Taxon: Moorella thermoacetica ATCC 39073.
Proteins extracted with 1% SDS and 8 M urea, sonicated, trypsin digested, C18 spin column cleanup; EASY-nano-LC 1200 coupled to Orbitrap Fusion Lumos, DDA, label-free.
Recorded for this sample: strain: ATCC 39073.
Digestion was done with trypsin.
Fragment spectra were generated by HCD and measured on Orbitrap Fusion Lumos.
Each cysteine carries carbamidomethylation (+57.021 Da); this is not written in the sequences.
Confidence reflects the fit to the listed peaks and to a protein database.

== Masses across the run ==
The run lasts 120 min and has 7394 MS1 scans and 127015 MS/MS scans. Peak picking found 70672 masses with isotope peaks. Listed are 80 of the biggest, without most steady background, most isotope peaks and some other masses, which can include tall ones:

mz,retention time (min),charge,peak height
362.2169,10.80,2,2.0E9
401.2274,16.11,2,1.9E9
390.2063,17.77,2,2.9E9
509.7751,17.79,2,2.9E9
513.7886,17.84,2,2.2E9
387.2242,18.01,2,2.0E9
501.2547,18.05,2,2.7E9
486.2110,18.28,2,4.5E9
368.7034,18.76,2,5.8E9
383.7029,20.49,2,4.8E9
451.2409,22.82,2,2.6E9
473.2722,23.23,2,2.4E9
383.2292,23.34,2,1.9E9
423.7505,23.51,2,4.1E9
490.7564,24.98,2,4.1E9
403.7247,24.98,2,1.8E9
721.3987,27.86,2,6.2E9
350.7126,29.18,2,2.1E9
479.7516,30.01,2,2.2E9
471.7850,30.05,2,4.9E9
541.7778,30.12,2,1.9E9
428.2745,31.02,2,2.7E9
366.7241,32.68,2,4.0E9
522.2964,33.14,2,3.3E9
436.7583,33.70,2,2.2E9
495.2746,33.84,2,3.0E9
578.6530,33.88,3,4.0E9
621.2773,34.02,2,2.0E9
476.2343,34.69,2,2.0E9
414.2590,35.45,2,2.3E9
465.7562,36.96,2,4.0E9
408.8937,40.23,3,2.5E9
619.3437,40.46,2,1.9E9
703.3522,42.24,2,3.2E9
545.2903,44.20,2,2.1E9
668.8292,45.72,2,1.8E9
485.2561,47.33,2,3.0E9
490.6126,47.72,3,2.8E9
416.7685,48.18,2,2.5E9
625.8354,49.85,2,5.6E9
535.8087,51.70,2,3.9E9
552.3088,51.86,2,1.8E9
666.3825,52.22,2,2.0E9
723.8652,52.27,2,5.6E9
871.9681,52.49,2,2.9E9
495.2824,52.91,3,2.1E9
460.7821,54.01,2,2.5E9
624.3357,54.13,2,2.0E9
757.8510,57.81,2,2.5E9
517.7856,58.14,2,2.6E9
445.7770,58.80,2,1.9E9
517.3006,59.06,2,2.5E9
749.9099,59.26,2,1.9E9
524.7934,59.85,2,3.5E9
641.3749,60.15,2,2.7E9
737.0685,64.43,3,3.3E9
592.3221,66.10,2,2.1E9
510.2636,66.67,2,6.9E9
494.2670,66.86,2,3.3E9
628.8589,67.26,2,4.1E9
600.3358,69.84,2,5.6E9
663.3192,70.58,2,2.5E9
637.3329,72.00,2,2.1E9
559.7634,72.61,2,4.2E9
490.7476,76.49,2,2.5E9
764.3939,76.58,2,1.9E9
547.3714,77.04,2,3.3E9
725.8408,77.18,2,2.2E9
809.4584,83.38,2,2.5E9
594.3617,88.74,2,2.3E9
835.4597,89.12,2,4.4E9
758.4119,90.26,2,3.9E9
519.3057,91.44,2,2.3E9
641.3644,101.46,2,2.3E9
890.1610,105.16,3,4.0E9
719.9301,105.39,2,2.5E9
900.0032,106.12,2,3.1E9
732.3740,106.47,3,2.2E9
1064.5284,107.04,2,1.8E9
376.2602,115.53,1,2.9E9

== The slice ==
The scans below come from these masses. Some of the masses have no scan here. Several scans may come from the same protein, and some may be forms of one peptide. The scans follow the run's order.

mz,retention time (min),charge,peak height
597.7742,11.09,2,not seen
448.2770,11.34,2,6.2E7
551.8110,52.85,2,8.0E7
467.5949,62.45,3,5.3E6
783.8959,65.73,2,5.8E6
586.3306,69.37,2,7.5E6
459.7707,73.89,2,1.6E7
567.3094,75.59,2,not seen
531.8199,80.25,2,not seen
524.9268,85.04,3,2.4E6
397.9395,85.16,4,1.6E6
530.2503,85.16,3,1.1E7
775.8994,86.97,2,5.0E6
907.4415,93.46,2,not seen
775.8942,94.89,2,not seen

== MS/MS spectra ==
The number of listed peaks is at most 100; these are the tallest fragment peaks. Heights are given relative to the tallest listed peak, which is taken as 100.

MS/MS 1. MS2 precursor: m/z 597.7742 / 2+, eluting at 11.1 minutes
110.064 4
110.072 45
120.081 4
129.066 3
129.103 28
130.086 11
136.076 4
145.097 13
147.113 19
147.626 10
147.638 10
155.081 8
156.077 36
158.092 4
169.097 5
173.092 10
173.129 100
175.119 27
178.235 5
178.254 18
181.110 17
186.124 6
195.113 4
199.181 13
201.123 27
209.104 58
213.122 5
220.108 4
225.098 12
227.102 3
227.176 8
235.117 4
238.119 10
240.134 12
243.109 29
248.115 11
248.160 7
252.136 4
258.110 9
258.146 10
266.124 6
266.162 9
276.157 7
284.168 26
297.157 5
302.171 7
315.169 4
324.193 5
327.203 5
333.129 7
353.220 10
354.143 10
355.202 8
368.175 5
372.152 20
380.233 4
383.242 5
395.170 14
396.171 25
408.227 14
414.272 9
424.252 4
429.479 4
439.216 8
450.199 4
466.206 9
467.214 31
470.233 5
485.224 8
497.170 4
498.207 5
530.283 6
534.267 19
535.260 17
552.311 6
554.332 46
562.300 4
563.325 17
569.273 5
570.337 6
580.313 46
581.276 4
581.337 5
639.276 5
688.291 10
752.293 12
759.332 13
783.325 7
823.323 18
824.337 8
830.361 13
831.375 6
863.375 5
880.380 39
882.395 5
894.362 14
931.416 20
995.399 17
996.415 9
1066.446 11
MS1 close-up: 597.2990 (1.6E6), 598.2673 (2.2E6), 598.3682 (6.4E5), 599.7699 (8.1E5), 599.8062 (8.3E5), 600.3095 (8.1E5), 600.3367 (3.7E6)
Possible sequences:
* KGEPGSGDYER, probability 0.90
From: Uncharacterized protein (Moth_0228, Q2RLX6)
Fragment matches: 136.076 imm. Y | 158.092 y1-NH3 | 169.097 b2-NH3 | 175.119 y1 | 186.124 b2 | 297.157 b3-H2O | 315.169 b3 | 450.199 y3-NH3 | 639.276 y5 | 783.325 y7 | 880.380 y8 | 1066.446 y10

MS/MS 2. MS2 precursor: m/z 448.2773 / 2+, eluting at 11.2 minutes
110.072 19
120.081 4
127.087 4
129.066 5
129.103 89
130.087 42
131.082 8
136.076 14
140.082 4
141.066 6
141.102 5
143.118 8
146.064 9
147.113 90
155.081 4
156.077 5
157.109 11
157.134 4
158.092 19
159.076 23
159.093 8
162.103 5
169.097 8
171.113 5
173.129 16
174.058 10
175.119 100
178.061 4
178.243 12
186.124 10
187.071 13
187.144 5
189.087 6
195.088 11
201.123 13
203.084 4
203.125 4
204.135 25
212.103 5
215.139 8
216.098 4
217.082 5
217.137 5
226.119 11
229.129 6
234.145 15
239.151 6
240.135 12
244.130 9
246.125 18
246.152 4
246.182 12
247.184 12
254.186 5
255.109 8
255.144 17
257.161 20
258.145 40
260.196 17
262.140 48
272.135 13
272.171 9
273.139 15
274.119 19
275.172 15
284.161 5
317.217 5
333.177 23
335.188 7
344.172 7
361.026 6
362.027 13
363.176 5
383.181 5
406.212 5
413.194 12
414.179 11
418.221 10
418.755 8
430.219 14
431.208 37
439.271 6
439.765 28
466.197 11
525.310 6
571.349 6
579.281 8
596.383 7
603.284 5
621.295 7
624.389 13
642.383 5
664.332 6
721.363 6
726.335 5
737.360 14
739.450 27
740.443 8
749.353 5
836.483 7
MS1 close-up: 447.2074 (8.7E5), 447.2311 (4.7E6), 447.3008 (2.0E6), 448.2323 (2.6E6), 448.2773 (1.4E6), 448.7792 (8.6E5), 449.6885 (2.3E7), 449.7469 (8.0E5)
Possible sequences:
* RPATVVPR, probability 0.99
From: Amino acid/polyamine/organocation transporter, APC superfamily (Moth_1345, Q2RIT1)
Fragment matches: 157.109 y1-H2O | 158.092 y1-NH3 | 175.119 y1 | 255.144 y2-NH3 | 272.171 y2 | 439.271 precursor-H2O^2 | 439.765 precursor-NH3^2 | 525.310 b5 | 571.349 y5 | 596.383 a6 | 624.389 b6 | 642.383 y6 | 739.450 y7

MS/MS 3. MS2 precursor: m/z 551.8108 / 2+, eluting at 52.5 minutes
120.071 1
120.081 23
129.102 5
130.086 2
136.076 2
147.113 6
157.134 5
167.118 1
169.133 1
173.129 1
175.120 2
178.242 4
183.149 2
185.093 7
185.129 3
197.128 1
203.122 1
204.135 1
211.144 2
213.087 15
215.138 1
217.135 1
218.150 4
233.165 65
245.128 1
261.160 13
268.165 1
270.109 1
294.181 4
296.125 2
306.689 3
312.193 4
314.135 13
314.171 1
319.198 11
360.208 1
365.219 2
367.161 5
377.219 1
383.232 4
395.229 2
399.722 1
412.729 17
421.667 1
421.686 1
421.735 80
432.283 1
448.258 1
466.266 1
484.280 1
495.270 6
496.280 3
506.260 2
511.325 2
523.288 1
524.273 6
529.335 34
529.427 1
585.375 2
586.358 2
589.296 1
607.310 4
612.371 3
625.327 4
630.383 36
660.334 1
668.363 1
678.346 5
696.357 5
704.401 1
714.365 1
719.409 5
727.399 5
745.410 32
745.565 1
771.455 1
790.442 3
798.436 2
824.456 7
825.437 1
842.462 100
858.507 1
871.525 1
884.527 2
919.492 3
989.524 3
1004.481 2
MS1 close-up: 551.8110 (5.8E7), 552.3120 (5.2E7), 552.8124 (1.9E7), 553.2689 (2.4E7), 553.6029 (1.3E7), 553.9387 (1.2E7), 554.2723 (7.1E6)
Possible sequences:
* IFPDTPITAK, probability 0.99
From: Large ribosomal subunit protein uL16 (rplP, Q2RFQ4)
Fragment matches: 120.081 imm. F | 129.102 y1-H2O | 130.086 y1-NH3 | 147.113 y1 | 183.149 internal PI-CO | 185.093 internal PD-CO | 197.128 internal IT-H2O | 211.144 internal PI | 213.087 internal PD | 215.138 internal IT | 217.135 internal FP-CO | 218.150 y2 | 233.165 a2 | 245.128 internal FP | 261.160 b2 | 294.181 internal TPI-H2O | 296.125 internal PDT-H2O | 306.689 y6-H2O^2 | 312.193 internal TPI | 314.135 internal PDT | 319.198 y3 | 383.232 internal PITA | 412.729 y8-H2O^2 | 421.735 y8^2 | 432.283 y4 | 495.270 y9^2 | 511.325 y5-H2O | 524.273 internal PDTPI | 529.335 y5 | 612.371 y6-H2O | 630.383 y6 | 727.399 y7-H2O | 745.410 y7 | 824.456 y8-H2O | 825.437 y8-NH3 | 842.462 y8 | 989.524 y9

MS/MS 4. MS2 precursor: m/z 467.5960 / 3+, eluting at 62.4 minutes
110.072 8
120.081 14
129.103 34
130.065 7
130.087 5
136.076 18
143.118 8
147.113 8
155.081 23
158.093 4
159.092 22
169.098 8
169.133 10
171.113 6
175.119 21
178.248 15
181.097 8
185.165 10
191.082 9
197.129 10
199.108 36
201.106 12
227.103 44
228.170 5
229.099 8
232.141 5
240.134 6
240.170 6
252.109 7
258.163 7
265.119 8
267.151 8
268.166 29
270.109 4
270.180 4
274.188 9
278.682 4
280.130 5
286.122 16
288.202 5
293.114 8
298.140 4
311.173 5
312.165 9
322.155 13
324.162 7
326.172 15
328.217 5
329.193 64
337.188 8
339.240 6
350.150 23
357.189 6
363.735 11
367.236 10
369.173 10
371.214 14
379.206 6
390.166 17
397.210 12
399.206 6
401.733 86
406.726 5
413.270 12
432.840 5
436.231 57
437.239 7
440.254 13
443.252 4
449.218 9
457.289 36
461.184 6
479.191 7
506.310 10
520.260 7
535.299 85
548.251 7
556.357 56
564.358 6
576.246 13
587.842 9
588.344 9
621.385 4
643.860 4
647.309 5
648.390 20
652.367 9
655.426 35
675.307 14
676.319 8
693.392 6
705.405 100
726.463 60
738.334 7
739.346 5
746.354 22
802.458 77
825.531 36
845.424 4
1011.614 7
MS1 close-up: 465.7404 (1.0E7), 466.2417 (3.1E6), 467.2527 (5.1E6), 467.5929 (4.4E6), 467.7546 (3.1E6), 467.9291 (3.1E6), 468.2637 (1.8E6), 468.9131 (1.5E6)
Possible sequences:
* PEYWVAVVKPGR, probability 0.99
From: Large ribosomal subunit protein uL16 (rplP, Q2RFQ4)
Fragment matches: 136.076 imm. Y | 158.093 y1-NH3 | 159.092 imm. W | 175.119 y1 | 199.108 a2 | 227.103 b2 | 232.141 y2 | 270.180 internal VAV | 278.682 y5^2 | 312.165 y3-NH3 | 328.217 y6^2 | 329.193 y3 | 363.735 y7^2 | 390.166 b3 | 413.270 y8^2 | 449.218 internal YWV | 457.289 y4 | 461.184 internal EYW-H2O | 479.191 internal EYW | 506.310 y9^2 | 520.260 internal YWVA | 548.251 a4 | 556.357 y5 | 576.246 b4 | 587.842 y10^2 | 588.344 y10^2 isotope | 652.367 y11^2 | 655.426 y6 | 726.463 y7 | 746.354 b6 | 825.531 y8 | 845.424 b7 | 1011.614 y9

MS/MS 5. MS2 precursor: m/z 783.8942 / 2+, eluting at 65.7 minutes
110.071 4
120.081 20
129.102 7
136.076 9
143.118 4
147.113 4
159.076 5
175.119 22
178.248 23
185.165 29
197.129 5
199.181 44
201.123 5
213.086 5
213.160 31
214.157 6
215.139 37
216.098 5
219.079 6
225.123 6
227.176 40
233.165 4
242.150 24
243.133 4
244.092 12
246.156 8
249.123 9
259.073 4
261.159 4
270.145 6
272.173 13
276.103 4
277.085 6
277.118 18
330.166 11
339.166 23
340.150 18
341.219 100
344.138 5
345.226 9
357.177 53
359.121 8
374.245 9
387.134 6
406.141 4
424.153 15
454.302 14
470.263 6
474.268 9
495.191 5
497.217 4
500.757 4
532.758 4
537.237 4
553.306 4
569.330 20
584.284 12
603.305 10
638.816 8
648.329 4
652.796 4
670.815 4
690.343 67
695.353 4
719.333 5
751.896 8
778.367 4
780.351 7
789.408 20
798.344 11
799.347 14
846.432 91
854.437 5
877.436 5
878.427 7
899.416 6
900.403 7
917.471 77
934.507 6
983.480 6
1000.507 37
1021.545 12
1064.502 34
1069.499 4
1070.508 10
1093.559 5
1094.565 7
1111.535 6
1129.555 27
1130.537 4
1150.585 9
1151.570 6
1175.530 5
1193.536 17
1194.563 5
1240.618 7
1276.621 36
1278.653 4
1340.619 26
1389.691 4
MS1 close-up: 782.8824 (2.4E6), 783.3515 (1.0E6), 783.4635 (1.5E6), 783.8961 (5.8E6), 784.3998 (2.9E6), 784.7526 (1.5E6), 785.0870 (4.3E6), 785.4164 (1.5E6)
Possible sequences:
* ILFEM(+15.99)AGVSEEVAR, probability 0.99
From: Large ribosomal subunit protein uL16 (rplP, Q2RFQ4)
Fragment matches: 120.081 imm. F | 175.119 y1 | 199.181 a2 | 227.176 b2 | 246.156 y2 | 276.103 internal M(+15.99)AG | 345.226 y3 | 374.245 b3 | 406.141 internal FEM(+15.99)-H2O | 424.153 internal FEM(+15.99) | 474.268 y4 | 495.191 internal FEM(+15.99)A | 500.757 y10-CH4SO^2 | 532.758 y10^2 | 537.237 internal LFEM(+15.99) | 603.305 y5 | 638.816 y12-CH4SO^2 | 670.815 y12^2 | 690.343 y6 | 751.896 precursor-CH4SO^2 | 789.408 y7 | 846.432 y8 | 877.436 b8 | 917.471 y9 | 1000.507 y10-CH4SO | 1064.502 y10 | 1129.555 y11-CH4SO | 1175.530 y11-H2O | 1193.536 y11 | 1276.621 y12-CH4SO | 1340.619 y12

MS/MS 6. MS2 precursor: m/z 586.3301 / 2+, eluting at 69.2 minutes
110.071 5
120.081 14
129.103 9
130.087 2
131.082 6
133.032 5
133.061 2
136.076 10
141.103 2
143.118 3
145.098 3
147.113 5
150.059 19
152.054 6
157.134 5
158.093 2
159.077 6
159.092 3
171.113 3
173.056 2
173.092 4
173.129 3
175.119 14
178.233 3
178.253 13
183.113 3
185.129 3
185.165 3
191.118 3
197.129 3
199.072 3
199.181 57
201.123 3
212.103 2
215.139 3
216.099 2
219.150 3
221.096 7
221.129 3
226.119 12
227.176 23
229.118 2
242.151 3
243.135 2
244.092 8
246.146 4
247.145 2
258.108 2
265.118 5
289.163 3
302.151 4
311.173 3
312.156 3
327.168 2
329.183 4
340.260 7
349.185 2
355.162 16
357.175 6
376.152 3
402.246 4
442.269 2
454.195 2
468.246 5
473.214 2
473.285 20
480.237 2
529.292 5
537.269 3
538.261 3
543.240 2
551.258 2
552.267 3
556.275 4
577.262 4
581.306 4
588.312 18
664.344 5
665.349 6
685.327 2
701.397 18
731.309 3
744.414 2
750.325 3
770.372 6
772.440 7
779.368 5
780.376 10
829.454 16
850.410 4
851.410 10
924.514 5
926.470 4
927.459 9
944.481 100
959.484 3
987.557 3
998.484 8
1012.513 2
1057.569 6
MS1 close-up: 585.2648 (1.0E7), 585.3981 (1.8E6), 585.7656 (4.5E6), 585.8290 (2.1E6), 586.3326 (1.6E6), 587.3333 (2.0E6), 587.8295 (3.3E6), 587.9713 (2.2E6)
Possible sequences: no confident match
Part of the spectrum fits: LLDGALDALNR, 2+, precursor 585.83. Ions: 175.119 y1 | 227.176 b2 | 289.163 y2 | 402.246 y3 | 473.285 y4 | 588.312 y5 | 701.397 y6 | 829.454 y8 | 944.481 y9 | 1057.569 y10

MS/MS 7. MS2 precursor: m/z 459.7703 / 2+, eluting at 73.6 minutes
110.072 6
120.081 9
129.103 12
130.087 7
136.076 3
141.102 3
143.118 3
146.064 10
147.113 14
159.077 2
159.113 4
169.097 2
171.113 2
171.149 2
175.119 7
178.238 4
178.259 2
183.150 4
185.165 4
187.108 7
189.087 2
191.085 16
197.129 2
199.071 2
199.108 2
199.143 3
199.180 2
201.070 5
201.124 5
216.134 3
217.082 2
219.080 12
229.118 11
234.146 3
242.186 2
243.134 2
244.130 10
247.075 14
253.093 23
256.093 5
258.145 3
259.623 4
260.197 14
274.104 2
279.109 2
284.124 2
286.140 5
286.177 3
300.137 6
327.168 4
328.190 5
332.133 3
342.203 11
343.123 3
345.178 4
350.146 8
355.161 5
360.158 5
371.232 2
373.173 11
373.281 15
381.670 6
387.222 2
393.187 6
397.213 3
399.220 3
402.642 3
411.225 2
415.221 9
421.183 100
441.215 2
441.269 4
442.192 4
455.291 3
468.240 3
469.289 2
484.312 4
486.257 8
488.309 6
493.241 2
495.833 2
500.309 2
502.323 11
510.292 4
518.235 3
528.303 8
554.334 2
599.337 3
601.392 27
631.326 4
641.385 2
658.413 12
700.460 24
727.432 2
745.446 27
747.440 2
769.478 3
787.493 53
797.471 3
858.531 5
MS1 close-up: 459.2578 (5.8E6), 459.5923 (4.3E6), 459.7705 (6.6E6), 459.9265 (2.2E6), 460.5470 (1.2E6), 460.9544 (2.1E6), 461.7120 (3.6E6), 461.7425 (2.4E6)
Possible sequences:
* MSVVELLK, probability 0.99
From: Xanthine phosphoribosyltransferase (xpt, A0A1D7X910, Neomoorella thermoacetica)
Fragment matches: 129.103 y1-H2O | 130.087 y1-NH3 | 147.113 y1 | 191.085 a2 | 201.070 b2-H2O | 219.080 b2 | 242.186 y2-H2O | 260.197 y2 | 286.177 internal SVV | 300.137 b3-H2O | 342.203 internal VEL | 373.281 y3 | 415.221 internal SVVE | 441.269 internal VVEL | 484.312 y4-H2O | 502.323 y4 | 601.392 y5 | 700.460 y6 | 769.478 y7-H2O | 787.493 y7

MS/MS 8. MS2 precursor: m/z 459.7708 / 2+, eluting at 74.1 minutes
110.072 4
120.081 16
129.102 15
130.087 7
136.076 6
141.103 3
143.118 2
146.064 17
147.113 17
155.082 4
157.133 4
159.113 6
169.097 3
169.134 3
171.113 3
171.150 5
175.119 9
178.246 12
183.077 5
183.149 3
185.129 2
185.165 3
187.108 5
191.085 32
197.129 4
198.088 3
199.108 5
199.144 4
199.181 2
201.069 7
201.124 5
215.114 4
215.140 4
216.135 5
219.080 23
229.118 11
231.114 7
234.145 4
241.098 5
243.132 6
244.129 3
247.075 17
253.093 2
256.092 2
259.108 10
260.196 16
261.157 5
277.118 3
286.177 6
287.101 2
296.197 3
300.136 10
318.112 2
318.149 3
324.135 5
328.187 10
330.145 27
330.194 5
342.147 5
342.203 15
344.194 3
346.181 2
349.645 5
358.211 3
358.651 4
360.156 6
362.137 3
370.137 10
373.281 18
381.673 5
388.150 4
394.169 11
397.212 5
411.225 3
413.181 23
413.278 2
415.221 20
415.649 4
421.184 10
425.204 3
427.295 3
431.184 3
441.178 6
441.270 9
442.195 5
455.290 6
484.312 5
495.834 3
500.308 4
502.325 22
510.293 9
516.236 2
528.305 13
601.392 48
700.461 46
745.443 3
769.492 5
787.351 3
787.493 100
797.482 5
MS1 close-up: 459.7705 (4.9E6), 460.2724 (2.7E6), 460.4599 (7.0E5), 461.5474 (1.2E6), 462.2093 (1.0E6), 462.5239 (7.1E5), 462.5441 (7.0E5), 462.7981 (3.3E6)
The same precursor as scan 7. Shared peaks include scan 7's b2, y1, y2, y3, y4, y5, y6 and y7.
Possible sequences:
* MSVVELLK, probability 0.99
From: Xanthine phosphoribosyltransferase (xpt, A0A1D7X910, Neomoorella thermoacetica)
Fragment matches: 129.102 y1-H2O | 130.087 y1-NH3 | 147.113 y1 | 159.113 internal SV-CO | 169.097 internal SV-H2O | 171.150 internal VV-CO | 187.108 internal SV | 191.085 a2 | 199.144 internal VV | 201.069 b2-H2O | 201.124 internal VE-CO | 215.140 internal EL-CO | 219.080 b2 | 229.118 internal VE | 243.132 internal EL | 260.196 y2 | 286.177 internal SVV | 300.136 b3-H2O | 318.149 b3 | 328.187 internal VVE | 342.203 internal VEL | 373.281 y3 | 415.221 internal SVVE | 441.270 internal VVEL | 455.290 internal VELL | 484.312 y4-H2O | 502.325 y4 | 601.392 y5 | 700.461 y6 | 787.493 y7

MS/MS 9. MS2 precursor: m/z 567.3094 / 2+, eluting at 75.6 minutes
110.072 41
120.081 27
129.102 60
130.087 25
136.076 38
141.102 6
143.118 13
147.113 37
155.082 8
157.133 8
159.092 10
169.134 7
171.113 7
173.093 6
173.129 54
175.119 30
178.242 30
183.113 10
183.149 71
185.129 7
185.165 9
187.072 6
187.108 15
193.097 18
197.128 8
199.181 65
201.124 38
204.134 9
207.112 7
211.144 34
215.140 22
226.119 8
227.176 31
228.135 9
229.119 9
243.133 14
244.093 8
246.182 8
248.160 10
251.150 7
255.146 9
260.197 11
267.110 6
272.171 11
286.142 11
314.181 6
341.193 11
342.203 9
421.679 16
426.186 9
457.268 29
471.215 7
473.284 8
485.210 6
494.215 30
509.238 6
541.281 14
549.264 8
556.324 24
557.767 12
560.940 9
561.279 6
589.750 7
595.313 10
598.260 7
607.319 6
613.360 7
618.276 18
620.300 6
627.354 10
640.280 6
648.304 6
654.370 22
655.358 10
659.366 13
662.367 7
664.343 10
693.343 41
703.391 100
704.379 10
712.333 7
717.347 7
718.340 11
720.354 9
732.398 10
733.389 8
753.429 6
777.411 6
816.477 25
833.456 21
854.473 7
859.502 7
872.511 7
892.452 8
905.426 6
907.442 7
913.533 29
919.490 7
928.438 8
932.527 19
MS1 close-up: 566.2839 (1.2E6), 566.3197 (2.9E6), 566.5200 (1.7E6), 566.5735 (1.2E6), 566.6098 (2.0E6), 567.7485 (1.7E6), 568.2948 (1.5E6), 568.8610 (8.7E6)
Possible sequences:
* GYPIFGNIPR, probability 0.90
From: Amino acid/polyamine/organocation transporter, APC superfamily (Moth_1345, Q2RIT1)
Fragment matches: 120.081 imm. F | 136.076 imm. Y | 175.119 y1 | 193.097 a2 | 255.146 y2-NH3 | 272.171 y2 | 457.268 y8^2 | 556.324 y5 | 703.391 y6 | 816.477 y7 | 913.533 y8

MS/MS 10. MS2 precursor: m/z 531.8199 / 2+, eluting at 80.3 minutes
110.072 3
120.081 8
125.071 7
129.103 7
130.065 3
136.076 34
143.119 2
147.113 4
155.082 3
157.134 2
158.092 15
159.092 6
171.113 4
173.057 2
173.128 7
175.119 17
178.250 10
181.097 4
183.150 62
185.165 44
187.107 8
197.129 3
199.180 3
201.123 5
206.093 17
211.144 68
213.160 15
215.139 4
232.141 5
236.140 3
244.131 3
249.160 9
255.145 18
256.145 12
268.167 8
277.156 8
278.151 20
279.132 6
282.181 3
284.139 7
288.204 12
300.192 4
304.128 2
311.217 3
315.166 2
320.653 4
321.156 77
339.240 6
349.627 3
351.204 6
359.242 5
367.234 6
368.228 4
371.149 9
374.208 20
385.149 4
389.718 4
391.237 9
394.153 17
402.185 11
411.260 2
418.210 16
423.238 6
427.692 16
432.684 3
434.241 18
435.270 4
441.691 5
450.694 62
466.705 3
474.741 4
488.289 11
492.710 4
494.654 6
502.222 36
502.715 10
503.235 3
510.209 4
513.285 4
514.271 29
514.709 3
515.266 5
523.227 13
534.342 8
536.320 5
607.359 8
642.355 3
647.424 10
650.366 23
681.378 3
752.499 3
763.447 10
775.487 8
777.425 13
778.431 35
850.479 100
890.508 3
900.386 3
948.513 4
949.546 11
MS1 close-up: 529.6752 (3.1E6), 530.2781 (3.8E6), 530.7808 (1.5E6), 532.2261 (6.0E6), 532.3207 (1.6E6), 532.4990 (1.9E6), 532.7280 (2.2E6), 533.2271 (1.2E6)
Possible sequences:
* LVSINLFTR, probability 0.99
From: Uncharacterized protein (Moth_0228, Q2RLX6)
Fragment matches: 120.081 imm. F | 158.092 y1-NH3 | 175.119 y1 | 185.165 a2 | 213.160 b2 | 282.181 b3-H2O | 300.192 b3 | 315.166 internal SIN | 423.238 y3 | 488.289 internal INLF | 536.320 y4 | 650.366 y5 | 763.447 y6 | 850.479 y7 | 949.546 y8

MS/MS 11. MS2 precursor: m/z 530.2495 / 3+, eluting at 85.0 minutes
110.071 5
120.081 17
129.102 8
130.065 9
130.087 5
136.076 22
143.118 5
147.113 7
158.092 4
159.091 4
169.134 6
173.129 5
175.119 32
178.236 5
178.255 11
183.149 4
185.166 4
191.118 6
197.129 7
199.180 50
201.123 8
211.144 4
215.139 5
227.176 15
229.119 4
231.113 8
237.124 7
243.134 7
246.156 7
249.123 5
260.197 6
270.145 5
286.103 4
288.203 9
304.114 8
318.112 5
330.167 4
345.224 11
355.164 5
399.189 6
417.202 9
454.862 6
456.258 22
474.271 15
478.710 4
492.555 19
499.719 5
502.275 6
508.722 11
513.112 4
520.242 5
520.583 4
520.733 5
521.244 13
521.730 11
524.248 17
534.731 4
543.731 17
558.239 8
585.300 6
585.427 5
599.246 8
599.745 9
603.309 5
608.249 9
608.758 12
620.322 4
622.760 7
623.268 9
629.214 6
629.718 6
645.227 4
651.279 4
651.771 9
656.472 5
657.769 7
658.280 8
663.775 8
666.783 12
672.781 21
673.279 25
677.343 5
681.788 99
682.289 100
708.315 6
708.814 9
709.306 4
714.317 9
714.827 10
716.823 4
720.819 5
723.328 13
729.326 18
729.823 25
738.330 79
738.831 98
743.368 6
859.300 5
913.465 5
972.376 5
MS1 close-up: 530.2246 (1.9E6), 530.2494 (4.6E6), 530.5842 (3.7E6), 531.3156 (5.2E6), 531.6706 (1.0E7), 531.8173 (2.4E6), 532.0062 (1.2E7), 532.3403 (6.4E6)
Compared with scan 5, this peptide measures about 21.95 Da heavier. Shared peaks include scan 5's b2, y1, y2, y3 and y4. Moved by the same mass, divided by the ion's charge: scan 5's y10^2 to 543.731, y12^2 to 681.788.
Possible sequences:
* ILFEMAGVSEEVAR with a calcium ion in place of two protons (+37.947 Da); the site is not settled, probability 0.90
From: Large ribosomal subunit protein uL16 (rplP, Q2RFQ4)
Fragment matches: 120.081 imm. F | 158.092 y1-NH3 | 175.119 y1 | 199.180 a2 | 201.123 internal EV-CO | 227.176 b2 | 229.119 internal EV | 246.156 y2 | 345.224 y3 | 454.862 y12^3 | 456.258 y4-H2O | 474.271 y4 | 492.555 y13^3 | 521.244 internal LFEM | 524.248 precursor-H2O^3 | 534.731 y10-H2O^2 | 543.731 y10^2 | 599.246 y11-H2O^2 | 599.745 y11-NH3^2 | 608.249 y11^2 | 672.781 y12-H2O^2 | 673.279 y12-NH3^2 | 681.788 y12^2 | 682.289 y12^2 isotope | 729.326 y13-H2O^2 | 729.823 y13-NH3^2 | 738.330 y13^2 | 738.831 y13^2 isotope

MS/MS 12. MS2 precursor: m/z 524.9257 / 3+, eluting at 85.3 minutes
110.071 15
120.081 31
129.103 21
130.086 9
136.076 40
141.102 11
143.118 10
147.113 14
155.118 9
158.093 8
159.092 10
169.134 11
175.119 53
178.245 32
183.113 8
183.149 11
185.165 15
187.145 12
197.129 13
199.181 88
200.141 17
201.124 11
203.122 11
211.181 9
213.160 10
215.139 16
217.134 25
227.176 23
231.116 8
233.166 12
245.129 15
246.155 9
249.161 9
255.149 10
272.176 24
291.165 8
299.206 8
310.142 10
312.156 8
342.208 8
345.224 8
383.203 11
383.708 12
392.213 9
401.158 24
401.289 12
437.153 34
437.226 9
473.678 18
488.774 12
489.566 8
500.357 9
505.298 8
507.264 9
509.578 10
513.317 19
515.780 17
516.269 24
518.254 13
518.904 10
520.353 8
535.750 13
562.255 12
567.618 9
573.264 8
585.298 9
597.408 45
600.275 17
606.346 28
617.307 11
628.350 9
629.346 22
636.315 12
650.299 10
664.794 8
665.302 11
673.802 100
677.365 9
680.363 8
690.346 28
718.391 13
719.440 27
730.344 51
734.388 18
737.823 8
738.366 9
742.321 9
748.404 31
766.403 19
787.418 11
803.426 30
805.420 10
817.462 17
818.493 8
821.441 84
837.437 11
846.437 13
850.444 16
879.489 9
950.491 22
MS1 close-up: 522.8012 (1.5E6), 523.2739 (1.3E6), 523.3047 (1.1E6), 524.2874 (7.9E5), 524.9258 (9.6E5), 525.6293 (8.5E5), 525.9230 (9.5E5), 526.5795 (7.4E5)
Against scan 5, the neutral mass is about 5.98 Da heavier. Recurring here: scan 5's b2, y1, y2, y3, y6 and y8. Shifted by that mass, divided by the ion's charge: scan 5's y12^2 to 673.802.
Possible sequences:
* ILFEMAGVSEEVAR, carrying a sodium ion in place of a proton (+21.982 Da) at an undetermined site, probability 0.90
From: Large ribosomal subunit protein uL16 (rplP, Q2RFQ4)
Fragment matches: 120.081 imm. F | 158.093 y1-NH3 | 175.119 y1 | 199.181 a2 | 227.176 b2 | 246.155 y2 | 345.224 y3 | 507.264 b4-H2O | 585.298 y5-H2O | 600.275 y11^2 | 664.794 y12-H2O^2 | 665.302 y12-NH3^2 | 673.802 y12^2 | 690.346 y6 | 730.344 y13^2 | 846.437 y8

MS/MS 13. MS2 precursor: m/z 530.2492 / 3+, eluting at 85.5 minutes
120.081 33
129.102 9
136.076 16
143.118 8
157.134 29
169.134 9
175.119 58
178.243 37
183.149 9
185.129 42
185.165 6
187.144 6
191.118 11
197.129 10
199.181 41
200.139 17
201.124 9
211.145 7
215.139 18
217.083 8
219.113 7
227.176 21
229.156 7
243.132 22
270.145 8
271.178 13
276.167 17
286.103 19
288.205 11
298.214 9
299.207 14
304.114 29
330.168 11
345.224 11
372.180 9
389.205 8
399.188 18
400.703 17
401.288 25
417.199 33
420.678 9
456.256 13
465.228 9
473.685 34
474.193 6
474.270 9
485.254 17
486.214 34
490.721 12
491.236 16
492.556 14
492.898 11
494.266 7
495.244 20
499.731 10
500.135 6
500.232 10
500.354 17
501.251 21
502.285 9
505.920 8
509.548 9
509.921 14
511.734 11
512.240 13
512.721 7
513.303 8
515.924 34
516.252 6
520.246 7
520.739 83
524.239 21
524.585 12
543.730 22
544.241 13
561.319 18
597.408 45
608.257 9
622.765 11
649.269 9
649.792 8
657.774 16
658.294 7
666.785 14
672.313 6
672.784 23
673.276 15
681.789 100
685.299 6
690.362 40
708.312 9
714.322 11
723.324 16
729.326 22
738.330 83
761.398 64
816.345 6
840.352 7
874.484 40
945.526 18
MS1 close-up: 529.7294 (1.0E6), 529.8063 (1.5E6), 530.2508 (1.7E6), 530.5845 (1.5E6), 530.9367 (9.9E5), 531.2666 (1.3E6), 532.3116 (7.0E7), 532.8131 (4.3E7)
Same precursor as scan 11. The peaks in common include that scan's y1, y3, y4, y10^2, y11^2, y12^2, y13^2 and y13^3.
Possible sequences:
* ILFEMAGVSEEVAR with a calcium ion in place of two protons (+37.947 Da) (unlocalised), probability 0.90
From: Large ribosomal subunit protein uL16 (rplP, Q2RFQ4)
Fragment matches: 120.081 imm. F | 175.119 y1 | 199.181 a2 | 227.176 b2 | 345.224 y3 | 456.256 y4-H2O | 474.270 y4 | 492.556 y13^3 | 543.730 y10^2 | 608.257 y11^2 | 672.784 y12-H2O^2 | 673.276 y12-NH3^2 | 681.789 y12^2 | 729.326 y13-H2O^2 | 738.330 y13^2

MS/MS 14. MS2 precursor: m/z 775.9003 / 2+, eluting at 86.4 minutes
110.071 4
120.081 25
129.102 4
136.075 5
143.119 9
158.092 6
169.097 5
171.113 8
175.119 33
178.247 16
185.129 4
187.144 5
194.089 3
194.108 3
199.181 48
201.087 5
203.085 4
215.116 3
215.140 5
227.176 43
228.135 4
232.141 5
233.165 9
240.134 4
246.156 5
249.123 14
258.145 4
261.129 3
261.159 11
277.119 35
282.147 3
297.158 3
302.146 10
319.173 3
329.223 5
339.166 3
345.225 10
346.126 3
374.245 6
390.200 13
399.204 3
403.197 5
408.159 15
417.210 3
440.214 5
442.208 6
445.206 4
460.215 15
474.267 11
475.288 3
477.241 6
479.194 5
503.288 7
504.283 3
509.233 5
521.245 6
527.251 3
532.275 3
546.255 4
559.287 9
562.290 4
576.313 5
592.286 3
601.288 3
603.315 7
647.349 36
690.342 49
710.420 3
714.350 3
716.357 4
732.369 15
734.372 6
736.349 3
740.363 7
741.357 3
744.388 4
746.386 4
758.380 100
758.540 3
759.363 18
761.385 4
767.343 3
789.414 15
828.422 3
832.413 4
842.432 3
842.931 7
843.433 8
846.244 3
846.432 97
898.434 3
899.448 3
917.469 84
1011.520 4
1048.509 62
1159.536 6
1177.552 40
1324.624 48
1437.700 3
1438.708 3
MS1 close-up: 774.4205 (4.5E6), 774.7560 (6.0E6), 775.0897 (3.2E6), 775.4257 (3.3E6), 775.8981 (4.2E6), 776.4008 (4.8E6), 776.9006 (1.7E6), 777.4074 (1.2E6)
Relative to scan 5, the neutral mass is about 15.99 Da lighter. Shared peaks include scan 5's y2, y3, y4, y5, y6, y7, y8 and y9. Shifted by that mass: that scan's y10 to 1048.509, y11 to 1177.552, y12 to 1324.624.
Possible sequences:
* ILFEMAGVSEEVAR, probability 0.99
From: Large ribosomal subunit protein uL16 (rplP, Q2RFQ4)
Fragment matches: 120.081 imm. F | 143.119 internal VA-CO | 158.092 y1-NH3 | 171.113 internal VA | 175.119 y1 | 199.181 a2 | 203.085 internal MA | 227.176 b2 | 228.135 internal AGV | 233.165 internal LF-CO | 246.156 y2 | 249.123 internal FE-CO | 261.159 internal LF | 277.119 internal FE | 345.225 y3 | 346.126 internal SEE | 374.245 b3 | 390.200 internal LFE | 408.159 internal FEM | 474.267 y4 | 475.288 a4 | 479.194 internal FEMA | 503.288 b4 | 521.245 internal LFEM | 603.315 y5 | 690.342 y6 | 789.414 y7 | 828.422 y8-H2O | 846.432 y8 | 917.469 y9 | 1048.509 y10 | 1159.536 y11-H2O | 1177.552 y11 | 1324.624 y12 | 1437.700 y13 | 1438.708 y13 isotope

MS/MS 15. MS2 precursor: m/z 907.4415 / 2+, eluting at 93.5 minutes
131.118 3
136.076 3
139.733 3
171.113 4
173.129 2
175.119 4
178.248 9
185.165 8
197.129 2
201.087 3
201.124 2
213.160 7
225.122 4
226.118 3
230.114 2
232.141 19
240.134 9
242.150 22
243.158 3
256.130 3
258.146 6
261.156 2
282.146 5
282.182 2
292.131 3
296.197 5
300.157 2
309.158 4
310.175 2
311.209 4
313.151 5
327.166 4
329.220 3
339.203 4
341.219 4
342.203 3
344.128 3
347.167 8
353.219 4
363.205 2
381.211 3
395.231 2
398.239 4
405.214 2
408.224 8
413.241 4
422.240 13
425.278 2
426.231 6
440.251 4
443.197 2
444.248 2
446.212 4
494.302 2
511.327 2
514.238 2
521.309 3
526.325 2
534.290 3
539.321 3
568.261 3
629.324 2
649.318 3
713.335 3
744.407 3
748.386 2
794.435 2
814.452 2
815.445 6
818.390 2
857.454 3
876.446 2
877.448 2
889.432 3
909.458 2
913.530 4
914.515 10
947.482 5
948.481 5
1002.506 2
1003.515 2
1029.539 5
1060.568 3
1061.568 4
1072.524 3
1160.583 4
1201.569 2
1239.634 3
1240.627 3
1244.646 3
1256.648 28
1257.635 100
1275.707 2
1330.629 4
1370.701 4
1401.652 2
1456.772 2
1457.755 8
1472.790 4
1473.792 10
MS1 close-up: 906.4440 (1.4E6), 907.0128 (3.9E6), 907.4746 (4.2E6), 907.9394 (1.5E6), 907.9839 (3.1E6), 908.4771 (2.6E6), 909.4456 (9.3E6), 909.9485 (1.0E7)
Possible sequences:
* VLEAAEEYDLLEEYK, probability 0.90
From: Amino acid/polyamine/organocation transporter, APC superfamily (Moth_1345, Q2RIT1)
Fragment matches: 136.076 imm. Y | 185.165 a2 | 213.160 b2 | 310.175 y2 | 342.203 b3 | 395.231 b4-H2O | 413.241 b4 | 568.261 y4 | 794.435 y6 | 909.458 y7 | 1072.524 y8 | 1201.569 y9 | 1330.629 y10 | 1401.652 y11

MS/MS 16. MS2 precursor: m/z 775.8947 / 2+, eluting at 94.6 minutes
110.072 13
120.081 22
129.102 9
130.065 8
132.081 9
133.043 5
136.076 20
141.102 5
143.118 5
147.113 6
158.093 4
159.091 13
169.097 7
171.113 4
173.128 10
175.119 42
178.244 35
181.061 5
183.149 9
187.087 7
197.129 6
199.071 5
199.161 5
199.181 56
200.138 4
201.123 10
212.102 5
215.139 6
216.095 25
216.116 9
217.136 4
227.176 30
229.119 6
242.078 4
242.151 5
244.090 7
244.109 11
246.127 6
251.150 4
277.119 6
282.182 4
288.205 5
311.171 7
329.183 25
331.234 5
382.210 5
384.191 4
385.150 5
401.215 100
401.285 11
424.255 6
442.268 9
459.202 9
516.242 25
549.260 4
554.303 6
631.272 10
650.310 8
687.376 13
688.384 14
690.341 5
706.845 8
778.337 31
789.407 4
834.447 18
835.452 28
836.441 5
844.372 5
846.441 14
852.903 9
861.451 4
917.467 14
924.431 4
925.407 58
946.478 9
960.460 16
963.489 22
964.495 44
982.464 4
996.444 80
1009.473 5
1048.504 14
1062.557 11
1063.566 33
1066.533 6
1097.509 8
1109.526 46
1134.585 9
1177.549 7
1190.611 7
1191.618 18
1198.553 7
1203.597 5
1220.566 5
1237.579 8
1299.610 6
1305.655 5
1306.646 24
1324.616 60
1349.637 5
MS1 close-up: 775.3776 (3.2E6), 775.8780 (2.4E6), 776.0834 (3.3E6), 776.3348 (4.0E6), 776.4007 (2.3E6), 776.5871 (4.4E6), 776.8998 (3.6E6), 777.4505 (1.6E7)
The same precursor as scan 14, but 8 min later. The peaks in common include that scan's y1, y6, y7, y8, y9, y10, y11 and y12.
Possible sequences:
* ILFEMAGVSEEVAR, probability 0.90
From: Large ribosomal subunit protein uL16 (rplP, Q2RFQ4)
Fragment matches: 120.081 imm. F | 158.093 y1-NH3 | 175.119 y1 | 199.181 a2 | 227.176 b2 | 516.242 y10-NH3^2 | 690.341 y6 | 789.407 y7 | 846.441 y8 | 861.451 b8 | 917.467 y9 | 1048.504 y10 | 1177.549 y11 | 1324.616 y12

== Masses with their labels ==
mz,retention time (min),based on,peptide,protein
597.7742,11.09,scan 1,KGEPGSGDYER,Uncharacterized protein (Q2RLX6)
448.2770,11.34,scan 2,RPATVVPR,"Amino acid/polyamine/organocation transporter, APC superfamily (Q2RIT1)"
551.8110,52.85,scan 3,IFPDTPITAK,rplP
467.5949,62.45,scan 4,PEYWVAVVKPGR,rplP
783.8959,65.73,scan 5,ILFEM(+15.99)AGVSEEVAR,rplP
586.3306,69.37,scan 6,unknown,-
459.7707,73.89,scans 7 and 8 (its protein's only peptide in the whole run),MSVVELLK,xpt (rests on one peptide)
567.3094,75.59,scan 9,GYPIFGNIPR,"Amino acid/polyamine/organocation transporter, APC superfamily (Q2RIT1)"
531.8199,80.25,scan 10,LVSINLFTR,Uncharacterized protein (Q2RLX6)
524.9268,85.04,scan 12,ILFEMAGVSEEVAR + a sodium ion in place of a proton (+21.982 Da) (site open),rplP
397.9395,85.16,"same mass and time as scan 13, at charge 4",ILFEMAGVSEEVAR with a calcium ion in place of two protons (+37.947 Da) (unlocalised),rplP
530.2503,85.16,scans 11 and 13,"ILFEMAGVSEEVAR plus a calcium ion in place of two protons (+37.947 Da), site not determined",rplP
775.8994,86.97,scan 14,ILFEMAGVSEEVAR,rplP
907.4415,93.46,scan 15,VLEAAEEYDLLEEYK,"Amino acid/polyamine/organocation transporter, APC superfamily (Q2RIT1)"
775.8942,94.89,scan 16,ILFEMAGVSEEVAR,rplP

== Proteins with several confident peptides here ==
- Scans 1 and 10: 2 peptides of Uncharacterized protein (Moth_0228, Q2RLX6). These scans cover residues 6-16 and 103-111 of its 227 residues.
- Scans 2, 9 and 15: 3 peptides of Amino acid/polyamine/organocation transporter, APC superfamily (Moth_1345, Q2RIT1). These scans cover residues 239-246, 473-482 and 491-505 of its 521 residues.
- Scans 3, 4, 5, 11, 12, 13, 14 and 16: 3 peptides of Large ribosomal subunit protein uL16 (rplP, Q2RFQ4). These scans cover residues 68-77 and 90-115 of its 144 residues.